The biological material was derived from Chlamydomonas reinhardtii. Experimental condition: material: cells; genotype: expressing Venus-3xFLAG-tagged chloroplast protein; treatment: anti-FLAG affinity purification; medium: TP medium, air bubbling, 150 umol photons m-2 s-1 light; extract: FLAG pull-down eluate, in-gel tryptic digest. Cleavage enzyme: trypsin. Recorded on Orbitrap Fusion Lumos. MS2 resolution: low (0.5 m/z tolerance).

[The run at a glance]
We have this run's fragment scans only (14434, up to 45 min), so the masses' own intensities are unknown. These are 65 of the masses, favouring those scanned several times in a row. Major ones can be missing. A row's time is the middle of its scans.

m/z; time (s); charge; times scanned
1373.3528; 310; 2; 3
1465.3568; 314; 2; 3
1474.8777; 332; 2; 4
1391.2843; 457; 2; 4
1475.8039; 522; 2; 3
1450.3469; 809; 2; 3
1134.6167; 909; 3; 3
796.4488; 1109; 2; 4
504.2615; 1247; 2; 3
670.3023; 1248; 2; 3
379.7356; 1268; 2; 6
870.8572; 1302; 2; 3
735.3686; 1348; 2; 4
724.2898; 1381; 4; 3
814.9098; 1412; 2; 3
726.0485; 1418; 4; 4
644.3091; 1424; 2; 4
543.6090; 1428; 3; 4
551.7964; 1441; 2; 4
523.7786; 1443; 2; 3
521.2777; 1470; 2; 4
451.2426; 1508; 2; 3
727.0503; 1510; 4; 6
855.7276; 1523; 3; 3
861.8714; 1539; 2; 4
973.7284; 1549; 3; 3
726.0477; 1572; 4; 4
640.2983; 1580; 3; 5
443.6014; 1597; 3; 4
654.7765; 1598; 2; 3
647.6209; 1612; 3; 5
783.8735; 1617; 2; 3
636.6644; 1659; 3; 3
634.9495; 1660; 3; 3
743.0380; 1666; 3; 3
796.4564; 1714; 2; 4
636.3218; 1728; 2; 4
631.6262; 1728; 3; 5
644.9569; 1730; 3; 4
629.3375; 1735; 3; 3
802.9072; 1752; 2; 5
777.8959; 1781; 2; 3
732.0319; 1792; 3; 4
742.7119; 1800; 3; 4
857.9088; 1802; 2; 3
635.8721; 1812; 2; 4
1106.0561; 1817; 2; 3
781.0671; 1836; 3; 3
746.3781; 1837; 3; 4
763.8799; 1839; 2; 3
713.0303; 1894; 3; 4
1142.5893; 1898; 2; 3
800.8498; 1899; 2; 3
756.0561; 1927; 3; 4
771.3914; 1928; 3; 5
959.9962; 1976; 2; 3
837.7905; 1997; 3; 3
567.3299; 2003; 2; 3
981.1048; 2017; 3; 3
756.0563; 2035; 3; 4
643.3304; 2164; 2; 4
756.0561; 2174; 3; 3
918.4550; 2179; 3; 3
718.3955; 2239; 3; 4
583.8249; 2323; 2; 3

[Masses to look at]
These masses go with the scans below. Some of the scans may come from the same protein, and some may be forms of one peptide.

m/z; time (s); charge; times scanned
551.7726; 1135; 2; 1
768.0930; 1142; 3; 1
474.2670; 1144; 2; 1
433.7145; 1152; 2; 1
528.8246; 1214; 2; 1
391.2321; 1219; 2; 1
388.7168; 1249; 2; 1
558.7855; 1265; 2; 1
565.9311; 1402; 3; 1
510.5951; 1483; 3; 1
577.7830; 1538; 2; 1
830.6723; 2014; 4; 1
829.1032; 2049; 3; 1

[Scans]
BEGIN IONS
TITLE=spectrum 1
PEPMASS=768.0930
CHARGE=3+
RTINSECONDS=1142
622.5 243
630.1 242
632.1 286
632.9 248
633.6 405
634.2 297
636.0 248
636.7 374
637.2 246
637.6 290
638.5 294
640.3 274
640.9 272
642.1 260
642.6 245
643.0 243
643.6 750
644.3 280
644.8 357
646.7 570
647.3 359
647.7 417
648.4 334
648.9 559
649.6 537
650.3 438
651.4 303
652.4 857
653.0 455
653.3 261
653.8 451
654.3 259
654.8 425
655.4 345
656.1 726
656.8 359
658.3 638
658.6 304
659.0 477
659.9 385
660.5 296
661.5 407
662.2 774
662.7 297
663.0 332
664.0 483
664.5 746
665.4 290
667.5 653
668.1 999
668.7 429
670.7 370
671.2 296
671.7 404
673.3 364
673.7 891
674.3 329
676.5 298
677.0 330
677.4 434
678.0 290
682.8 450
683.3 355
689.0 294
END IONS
Peptide call: unknown

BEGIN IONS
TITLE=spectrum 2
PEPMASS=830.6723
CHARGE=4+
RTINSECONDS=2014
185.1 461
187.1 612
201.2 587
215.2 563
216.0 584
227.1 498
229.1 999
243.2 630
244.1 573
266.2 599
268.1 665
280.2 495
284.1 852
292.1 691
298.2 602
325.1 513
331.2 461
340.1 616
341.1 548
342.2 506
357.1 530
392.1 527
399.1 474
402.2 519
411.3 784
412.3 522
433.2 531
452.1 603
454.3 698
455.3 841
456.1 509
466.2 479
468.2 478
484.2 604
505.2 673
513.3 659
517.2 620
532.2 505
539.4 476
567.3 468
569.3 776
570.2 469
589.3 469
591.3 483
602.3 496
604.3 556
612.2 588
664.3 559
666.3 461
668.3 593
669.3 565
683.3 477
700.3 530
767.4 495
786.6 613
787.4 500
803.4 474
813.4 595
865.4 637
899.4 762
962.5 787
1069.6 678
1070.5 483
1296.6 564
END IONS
Peptide call: LSSQDVPTAYAYELEAATIVQSSQVVDAVHK
How sure: 90%
Other possibilities: none
From: pyruvate dehydrogenase (acetyl-transferring) (CHLRE_03g194200v5, A0A2K3DYL5)
Peaks accounted for:
201.2 b2+
284.1 y2+
454.3 y4+
513.3 b5-H2O+
569.3 y5+
668.3 y6+
767.4 y7+
899.4 b9+
1069.6 y10+
1070.5 y10+ isotope
1296.6 b12+ or y12+

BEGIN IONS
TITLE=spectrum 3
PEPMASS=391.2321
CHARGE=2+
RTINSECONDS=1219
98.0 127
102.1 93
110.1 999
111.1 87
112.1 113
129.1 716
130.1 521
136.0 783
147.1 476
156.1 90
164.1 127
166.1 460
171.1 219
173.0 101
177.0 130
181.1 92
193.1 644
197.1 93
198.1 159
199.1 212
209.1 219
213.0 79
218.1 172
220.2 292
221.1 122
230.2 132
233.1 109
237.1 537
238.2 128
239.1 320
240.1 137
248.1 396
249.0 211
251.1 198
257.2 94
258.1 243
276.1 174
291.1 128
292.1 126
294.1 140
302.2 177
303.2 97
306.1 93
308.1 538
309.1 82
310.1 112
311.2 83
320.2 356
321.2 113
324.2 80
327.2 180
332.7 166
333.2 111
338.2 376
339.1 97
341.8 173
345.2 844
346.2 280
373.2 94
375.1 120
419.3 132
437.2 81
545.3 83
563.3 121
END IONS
Peptide call: VHTVPTK
How sure: 99%
Other possibilities: none
From: Small ribosomal subunit protein uS5 (CHLRE_01g039250v5, A0A2K3E794)
Peaks accounted for:
110.1 imm. H
129.1 y1-H2O+
147.1 y1+
209.1 a2+
230.2 y2-H2O+
237.1 b2+
248.1 y2+
310.1 a3+
320.2 b3-H2O+
327.2 y3-H2O+
338.2 b3+
345.2 y3+
419.3 b4-H2O+
437.2 b4+
545.3 y5+

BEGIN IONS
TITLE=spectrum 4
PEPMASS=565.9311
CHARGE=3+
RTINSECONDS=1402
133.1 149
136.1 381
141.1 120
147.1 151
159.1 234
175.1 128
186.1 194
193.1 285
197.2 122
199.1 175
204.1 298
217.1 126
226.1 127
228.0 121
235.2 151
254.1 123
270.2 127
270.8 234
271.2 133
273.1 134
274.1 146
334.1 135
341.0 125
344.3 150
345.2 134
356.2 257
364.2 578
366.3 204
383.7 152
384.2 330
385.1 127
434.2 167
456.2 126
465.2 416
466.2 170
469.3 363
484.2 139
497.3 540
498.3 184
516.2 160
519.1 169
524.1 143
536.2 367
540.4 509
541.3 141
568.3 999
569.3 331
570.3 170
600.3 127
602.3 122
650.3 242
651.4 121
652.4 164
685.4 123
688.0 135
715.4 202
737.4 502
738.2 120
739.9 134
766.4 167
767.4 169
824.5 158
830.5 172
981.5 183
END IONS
Peptide call: GRGILAM(ox)DESNATC(cam)GK
How sure: 99%
Other possibilities: none
From: Fructose-bisphosphate aldolase 1, chloroplastic (ALDCHL, Q42690)
Peaks accounted for:
136.1 b3++
147.1 y1+
186.1 a2+ or y2-H2O+
204.1 y2+
254.1 b3-NH3+
271.2 b3+
356.2 a4+
364.2 y3+
366.3 b4-H2O+
384.2 b4+
434.2 y8++
465.2 y4+
466.2 y4+ isotope
469.3 a5+
497.3 b5+
498.3 b5+ isotope
536.2 y5+
540.4 a6+
568.3 b6+
569.3 b6+ isotope
600.3 y11++
650.3 y6+
651.4 y6+ isotope
715.4 b7+
737.4 y7+
830.5 b8+
981.5 y9+

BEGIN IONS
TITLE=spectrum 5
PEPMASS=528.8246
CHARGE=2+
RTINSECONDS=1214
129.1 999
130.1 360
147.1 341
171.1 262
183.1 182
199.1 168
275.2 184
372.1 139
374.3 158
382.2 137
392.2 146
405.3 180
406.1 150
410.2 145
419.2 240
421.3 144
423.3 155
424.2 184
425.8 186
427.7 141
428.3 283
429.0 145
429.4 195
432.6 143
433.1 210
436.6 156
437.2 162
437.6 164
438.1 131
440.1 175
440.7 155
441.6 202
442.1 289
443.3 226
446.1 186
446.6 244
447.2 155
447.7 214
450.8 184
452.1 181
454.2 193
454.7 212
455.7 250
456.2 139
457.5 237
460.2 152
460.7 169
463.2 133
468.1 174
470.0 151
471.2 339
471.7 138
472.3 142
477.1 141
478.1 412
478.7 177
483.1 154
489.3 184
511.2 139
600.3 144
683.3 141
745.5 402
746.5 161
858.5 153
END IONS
Peptide call: TPIKQDVKK
How sure: 99%
Other possibilities: none
From: Soluble inorganic pyrophosphatase 1, chloroplastic (ppa1, Q93Y52)
Peaks accounted for:
129.1 y1-H2O+
147.1 y1+
171.1 a2+
199.1 b2+
275.2 y2+
374.3 y3+
423.3 b4-NH3+
478.1 y8++
489.3 y4+
683.3 b6+
745.5 y6+
746.5 y6+ isotope
858.5 y7+

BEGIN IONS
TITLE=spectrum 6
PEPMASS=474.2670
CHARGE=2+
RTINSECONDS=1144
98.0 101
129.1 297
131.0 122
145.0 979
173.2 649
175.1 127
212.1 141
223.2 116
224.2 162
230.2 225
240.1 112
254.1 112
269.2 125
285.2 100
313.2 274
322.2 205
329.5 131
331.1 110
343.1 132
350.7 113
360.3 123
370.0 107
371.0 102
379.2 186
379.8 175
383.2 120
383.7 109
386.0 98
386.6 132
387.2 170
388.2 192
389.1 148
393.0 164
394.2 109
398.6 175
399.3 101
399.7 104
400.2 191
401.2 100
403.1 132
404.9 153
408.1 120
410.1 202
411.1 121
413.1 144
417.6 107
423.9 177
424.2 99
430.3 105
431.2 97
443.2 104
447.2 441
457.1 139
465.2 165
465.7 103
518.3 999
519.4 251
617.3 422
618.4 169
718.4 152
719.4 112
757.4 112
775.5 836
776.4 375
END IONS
Peptide call: TAGTVASKGR
How sure: 99%
Other possibilities: none
From: Fructose-bisphosphate aldolase 1, chloroplastic (ALDCHL, Q42690)
Peaks accounted for:
145.0 a2+
173.2 b2+
175.1 y1+
212.1 b3-H2O+
230.2 b3+
313.2 b4-H2O+
331.1 b4+
360.3 y3+
388.2 y8++
423.9 y9++
430.3 b5+
447.2 y4+
465.2 parent-H2O++
518.3 y5+
519.4 y5+ isotope
617.3 y6+
618.4 y6+ isotope
718.4 y7+
757.4 y8-H2O+
775.5 y8+
776.4 y8+ isotope

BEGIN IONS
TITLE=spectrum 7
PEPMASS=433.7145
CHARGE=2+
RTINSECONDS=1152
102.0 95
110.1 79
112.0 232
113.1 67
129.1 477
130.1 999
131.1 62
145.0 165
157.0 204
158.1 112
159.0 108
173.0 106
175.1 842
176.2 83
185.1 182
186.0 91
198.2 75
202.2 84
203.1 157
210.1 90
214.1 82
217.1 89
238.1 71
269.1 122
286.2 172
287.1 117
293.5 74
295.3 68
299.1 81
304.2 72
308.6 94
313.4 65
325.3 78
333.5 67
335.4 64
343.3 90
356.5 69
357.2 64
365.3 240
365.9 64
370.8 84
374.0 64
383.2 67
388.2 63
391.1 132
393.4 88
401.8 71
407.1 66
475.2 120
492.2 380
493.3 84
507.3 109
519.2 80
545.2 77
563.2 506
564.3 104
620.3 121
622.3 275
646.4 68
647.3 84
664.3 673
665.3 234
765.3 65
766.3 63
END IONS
Peptide call: TTTATSER
How sure: 99%
Other possibilities: none
From: Pherophorin-C3 protein (CHLRE_06g278162v5, Q3HTK4)
Peaks accounted for:
157.0 y1-H2O+
175.1 y1+ or a2+
185.1 b2-H2O+
203.1 b2+
286.2 y2-H2O+ or b3-H2O+
357.2 b4-H2O+
383.2 y7++
391.1 y3+
475.2 y4-NH3+
492.2 y4+
493.3 y4+ isotope
563.2 y5+
564.3 y5+ isotope
646.4 y6-H2O+
647.3 y6-NH3+
664.3 y6+
665.3 y6+ isotope
765.3 y7+

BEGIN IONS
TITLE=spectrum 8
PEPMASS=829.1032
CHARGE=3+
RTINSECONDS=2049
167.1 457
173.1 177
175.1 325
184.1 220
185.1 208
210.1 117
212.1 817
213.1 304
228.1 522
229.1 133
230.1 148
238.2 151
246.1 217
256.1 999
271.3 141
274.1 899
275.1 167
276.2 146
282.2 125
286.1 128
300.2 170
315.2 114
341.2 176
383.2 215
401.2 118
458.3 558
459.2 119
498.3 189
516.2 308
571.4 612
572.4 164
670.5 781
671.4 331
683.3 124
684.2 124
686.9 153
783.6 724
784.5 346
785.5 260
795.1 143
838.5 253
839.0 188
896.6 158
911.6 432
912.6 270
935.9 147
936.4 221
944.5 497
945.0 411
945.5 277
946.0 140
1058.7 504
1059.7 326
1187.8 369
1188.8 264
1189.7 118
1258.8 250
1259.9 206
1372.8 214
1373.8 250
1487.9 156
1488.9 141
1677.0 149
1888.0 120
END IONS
Peptide call: DGTLPNPDSTDNAEFKIVLGLIR
How sure: 99%
Other possibilities: none
From: Adenosylhomocysteinase (CHLRE_03g204250v5, A8IXE0)
Peaks accounted for:
173.1 b2+
175.1 y1+
230.1 y4++
246.1 a3+
271.3 y2-NH3+
274.1 b3+
286.1 y5++
401.2 y3+
458.3 y4+
459.2 y4+ isotope
571.4 y5+
572.4 y5+ isotope
670.5 y6+
671.4 y6+ isotope
686.9 y12++
783.6 y7+
784.5 y7+ isotope
795.1 y14++
838.5 y15++
911.6 y8+
912.6 y8+ isotope
944.5 y17++
1058.7 y9+
1059.7 y9+ isotope
1187.8 y10+
1188.8 y10+ isotope
1258.8 y11+
1259.9 y11+ isotope
1372.8 y12+
1487.9 y13+
1488.9 y13+ isotope
1888.0 y17+

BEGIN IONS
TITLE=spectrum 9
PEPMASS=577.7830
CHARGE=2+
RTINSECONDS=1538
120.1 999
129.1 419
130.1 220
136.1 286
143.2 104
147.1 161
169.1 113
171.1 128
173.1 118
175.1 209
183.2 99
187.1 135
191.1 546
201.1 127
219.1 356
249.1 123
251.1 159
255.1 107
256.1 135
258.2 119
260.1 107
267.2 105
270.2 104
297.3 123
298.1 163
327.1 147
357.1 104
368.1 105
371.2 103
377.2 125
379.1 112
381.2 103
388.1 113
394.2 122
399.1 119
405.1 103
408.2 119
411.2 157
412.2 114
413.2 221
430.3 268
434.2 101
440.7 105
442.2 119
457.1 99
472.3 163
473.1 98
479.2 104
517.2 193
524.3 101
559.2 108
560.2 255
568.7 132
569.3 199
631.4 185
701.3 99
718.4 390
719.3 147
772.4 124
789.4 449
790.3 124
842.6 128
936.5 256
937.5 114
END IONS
Peptide call: AFFASNSPASR
How sure: 99%
Other possibilities: none
From: Alkaline phosphatase (CHLRE_04g216700v5, A0A2K3DTA4)
Peaks accounted for:
120.1 imm. F
175.1 y1+
191.1 a2+
201.1 b2-H2O+
219.1 b2+
430.3 y4+
517.2 y5+
524.3 b5+
568.7 parent-H2O++
631.4 y6+
701.3 y7-NH3+
718.4 y7+
719.3 y7+ isotope
772.4 y8-NH3+
789.4 y8+
790.3 y8+ isotope
936.5 y9+
937.5 y9+ isotope

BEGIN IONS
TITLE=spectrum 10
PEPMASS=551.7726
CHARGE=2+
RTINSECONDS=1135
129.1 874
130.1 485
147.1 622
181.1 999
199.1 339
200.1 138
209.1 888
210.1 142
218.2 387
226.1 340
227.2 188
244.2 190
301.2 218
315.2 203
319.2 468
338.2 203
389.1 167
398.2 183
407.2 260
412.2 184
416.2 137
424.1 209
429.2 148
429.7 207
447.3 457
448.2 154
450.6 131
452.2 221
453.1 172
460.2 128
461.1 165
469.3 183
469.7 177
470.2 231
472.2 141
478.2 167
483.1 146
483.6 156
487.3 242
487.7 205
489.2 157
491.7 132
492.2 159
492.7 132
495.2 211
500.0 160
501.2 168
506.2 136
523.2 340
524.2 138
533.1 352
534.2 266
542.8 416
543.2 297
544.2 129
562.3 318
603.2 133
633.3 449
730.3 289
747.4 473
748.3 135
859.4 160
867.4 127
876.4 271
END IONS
Peptide call: EPENADKTAK
How sure: 99%
Other possibilities: none
From: Uncharacterized protein (CHLRE_13g568900v5, A8HS59)
Peaks accounted for:
129.1 y1-H2O+
147.1 y1+
199.1 a2+
209.1 b2-H2O+
218.2 y2+
301.2 y3-H2O+
319.2 y3+
338.2 b3-H2O+
447.3 y4+
448.2 y4+ isotope
452.2 b4-H2O+
470.2 b4+
487.3 y9++
523.2 b5-H2O+
542.8 parent-H2O++
562.3 y5+
633.3 y6+
747.4 y7+
748.3 y7+ isotope
867.4 b8-H2O+
876.4 y8+

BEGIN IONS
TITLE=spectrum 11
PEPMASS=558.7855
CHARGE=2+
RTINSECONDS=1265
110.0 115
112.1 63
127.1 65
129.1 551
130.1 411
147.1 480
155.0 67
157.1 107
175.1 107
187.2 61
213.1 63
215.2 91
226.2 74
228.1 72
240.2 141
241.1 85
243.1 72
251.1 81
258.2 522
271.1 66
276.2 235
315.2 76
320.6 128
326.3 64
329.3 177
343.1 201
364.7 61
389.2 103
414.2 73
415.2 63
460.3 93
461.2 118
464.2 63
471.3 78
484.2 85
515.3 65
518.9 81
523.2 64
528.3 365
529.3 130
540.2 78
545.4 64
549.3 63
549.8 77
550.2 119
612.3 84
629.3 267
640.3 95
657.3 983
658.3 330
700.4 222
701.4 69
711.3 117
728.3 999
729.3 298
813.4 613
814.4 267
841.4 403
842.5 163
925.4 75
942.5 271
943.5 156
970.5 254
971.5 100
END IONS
Peptide call: RADANEALEK
How sure: 99%
Other possibilities: none
From: Flap endonuclease 1 (FEN1, A8J2Z9)
Peaks accounted for:
129.1 a1+
147.1 y1+
228.1 b2+
258.2 y2-H2O+
276.2 y2+
315.2 a3+
326.3 b3-NH3+
329.3 b6++
343.1 b3+
364.7 b7++
389.2 y3+
414.2 b4+
460.3 y4+
528.3 b5+
529.3 b5+ isotope
549.8 parent-H2O++
629.3 a6+
640.3 b6-NH3+
657.3 b6+
658.3 b6+ isotope
700.4 a7+
711.3 b7-NH3+
728.3 b7+
729.3 b7+ isotope
841.4 b8+
842.5 b8+ isotope
942.5 y9-H2O+ or a9+
970.5 b9+
971.5 b9+ isotope

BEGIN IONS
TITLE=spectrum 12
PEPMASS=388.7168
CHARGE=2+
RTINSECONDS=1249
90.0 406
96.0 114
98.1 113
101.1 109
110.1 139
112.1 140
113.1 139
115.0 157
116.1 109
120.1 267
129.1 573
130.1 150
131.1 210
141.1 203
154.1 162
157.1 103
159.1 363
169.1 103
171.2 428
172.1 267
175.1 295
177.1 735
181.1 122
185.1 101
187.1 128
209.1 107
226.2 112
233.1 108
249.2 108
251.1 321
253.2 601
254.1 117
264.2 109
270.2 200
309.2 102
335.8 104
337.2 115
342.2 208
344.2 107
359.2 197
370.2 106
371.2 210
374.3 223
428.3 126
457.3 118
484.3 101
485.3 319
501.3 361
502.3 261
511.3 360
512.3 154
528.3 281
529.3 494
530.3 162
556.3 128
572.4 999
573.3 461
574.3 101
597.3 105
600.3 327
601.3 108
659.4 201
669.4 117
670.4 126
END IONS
Peptide call: LRTGTASA
How sure: 90%
Other possibilities: none
From: Uncharacterized protein (CHLRE_13g568900v5, A8HS59)
Peaks accounted for:
90.0 y1+
177.1 y2+
253.2 b2-NH3+
270.2 b2+
371.2 b3+
428.3 b4+
511.3 b5-H2O+
529.3 b5+
530.3 b5+ isotope
600.3 b6+
601.3 b6+ isotope
669.4 b7-H2O+
670.4 b7-NH3+

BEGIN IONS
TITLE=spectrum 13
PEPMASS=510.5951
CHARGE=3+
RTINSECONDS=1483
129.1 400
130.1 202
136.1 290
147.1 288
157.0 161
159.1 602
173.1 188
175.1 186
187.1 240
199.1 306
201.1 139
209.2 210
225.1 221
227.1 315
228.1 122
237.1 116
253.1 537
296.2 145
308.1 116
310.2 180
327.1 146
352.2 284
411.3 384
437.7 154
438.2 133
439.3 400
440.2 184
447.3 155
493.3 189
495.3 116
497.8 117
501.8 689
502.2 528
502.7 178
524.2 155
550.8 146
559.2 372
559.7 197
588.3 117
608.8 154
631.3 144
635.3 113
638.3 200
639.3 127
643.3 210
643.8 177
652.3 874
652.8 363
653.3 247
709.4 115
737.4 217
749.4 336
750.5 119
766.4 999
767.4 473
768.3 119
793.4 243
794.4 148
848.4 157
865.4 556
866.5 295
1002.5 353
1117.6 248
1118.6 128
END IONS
Peptide call: (ac)-ALSVDHVNGREYK
How sure: 99%
Other possibilities: none
From: Adenosylhomocysteinase (CHLRE_03g204250v5, A8IXE0)
Peaks accounted for:
129.1 y1-H2O+
136.1 imm. Y
147.1 y1+
199.1 a2+
209.2 b2-H2O+
227.1 b2+
296.2 b3-H2O+
310.2 y2+
439.3 y3+
501.8 y8++
559.2 y9++
608.8 y10++
635.3 y5-NH3+
652.3 y5+
652.8 y11++
709.4 y12++
766.4 y6+
767.4 y6+ isotope
848.4 y7-NH3+
865.4 y7+
866.5 y7+ isotope
1002.5 y8+
1117.6 y9+
1118.6 y9+ isotope

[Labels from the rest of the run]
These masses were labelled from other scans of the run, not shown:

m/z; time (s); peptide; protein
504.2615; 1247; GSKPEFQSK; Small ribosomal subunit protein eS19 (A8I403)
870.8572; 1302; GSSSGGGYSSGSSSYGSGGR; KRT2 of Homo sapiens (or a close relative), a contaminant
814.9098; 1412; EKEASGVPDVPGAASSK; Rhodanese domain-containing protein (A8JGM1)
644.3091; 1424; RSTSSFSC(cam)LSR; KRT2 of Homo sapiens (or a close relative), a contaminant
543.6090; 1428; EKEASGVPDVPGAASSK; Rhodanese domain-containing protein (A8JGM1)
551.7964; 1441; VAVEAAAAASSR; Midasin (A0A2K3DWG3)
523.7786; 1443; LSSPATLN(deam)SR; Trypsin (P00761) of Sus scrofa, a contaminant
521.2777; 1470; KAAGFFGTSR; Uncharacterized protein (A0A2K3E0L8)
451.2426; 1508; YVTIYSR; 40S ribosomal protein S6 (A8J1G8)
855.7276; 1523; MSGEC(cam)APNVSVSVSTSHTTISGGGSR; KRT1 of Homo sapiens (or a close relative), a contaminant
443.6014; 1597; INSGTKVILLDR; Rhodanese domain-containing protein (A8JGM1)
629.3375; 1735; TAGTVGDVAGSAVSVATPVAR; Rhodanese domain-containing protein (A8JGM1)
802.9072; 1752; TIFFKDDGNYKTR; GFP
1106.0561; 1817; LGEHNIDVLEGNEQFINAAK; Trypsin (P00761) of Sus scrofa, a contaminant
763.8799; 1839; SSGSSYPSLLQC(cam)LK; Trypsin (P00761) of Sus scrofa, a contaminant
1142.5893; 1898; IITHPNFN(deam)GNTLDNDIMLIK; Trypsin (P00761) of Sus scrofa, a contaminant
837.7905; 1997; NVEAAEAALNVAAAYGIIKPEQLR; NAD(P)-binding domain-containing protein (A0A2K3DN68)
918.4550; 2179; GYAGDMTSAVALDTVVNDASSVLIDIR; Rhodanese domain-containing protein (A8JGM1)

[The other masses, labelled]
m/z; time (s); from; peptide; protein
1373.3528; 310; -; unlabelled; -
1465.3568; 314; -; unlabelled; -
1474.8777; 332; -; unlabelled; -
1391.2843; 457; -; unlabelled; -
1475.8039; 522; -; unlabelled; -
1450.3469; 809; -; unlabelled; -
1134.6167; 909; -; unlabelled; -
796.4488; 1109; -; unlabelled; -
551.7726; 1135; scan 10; EPENADKTAK; Uncharacterized protein (A8HS59)
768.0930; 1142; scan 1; unlabelled; -
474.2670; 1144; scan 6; TAGTVASKGR; ALDCHL
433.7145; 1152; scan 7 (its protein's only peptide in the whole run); TTTATSER; Pherophorin-C3 protein (Q3HTK4) (rests on one peptide)
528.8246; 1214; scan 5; TPIKQDVKK; ppa1
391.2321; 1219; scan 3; VHTVPTK; Small ribosomal subunit protein uS5 (A0A2K3E794)
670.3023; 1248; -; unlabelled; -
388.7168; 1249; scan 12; LRTGTASA; Uncharacterized protein (A8HS59)
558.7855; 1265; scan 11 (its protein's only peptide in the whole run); RADANEALEK; FEN1 (rests on one peptide)
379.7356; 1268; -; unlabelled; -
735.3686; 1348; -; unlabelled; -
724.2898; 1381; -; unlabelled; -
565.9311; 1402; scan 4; GRGILAM(ox)DESNATC(cam)GK; ALDCHL
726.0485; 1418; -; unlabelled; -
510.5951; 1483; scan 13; (ac)-ALSVDHVNGREYK; Adenosylhomocysteinase (A8IXE0)
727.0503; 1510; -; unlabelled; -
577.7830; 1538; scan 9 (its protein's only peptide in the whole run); AFFASNSPASR; Alkaline phosphatase (A0A2K3DTA4) (rests on one peptide)
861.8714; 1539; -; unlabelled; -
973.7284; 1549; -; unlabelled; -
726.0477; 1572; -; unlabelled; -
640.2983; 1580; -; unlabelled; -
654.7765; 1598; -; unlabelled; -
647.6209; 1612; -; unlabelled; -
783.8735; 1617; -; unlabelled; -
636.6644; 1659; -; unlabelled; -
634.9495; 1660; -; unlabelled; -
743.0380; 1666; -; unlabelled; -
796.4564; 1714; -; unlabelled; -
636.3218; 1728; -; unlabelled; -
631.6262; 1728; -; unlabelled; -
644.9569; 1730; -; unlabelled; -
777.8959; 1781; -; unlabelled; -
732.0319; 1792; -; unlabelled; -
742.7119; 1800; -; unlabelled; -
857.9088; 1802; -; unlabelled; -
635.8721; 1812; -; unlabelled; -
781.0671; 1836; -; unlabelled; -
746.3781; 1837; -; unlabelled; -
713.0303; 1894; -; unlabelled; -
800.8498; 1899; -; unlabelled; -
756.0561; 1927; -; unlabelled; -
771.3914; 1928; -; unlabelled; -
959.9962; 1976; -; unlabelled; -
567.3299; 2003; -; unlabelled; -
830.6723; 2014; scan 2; LSSQDVPTAYAYELEAATIVQSSQVVDAVHK; pyruvate dehydrogenase (acetyl-transferring) (A0A2K3DYL5)
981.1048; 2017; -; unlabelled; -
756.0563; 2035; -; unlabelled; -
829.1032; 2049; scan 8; DGTLPNPDSTDNAEFKIVLGLIR; Adenosylhomocysteinase (A8IXE0)
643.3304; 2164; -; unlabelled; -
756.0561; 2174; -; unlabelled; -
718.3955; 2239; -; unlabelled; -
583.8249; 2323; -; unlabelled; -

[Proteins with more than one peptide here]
- Scans 4 and 6: 2 peptides of Fructose-bisphosphate aldolase 1, chloroplastic (ALDCHL, Q42690). These scans cover residues 37-60 of its 377 residues.
- Scans 8 and 13: 2 peptides of Adenosylhomocysteinase (CHLRE_03g204250v5, A8IXE0). These scans cover residues 2-14 and 159-181 of its 483 residues.
- Scans 10 and 12: 2 peptides of Uncharacterized protein (CHLRE_13g568900v5, A8HS59). These scans cover residues 7-16 and 179-186 of its 186 residues.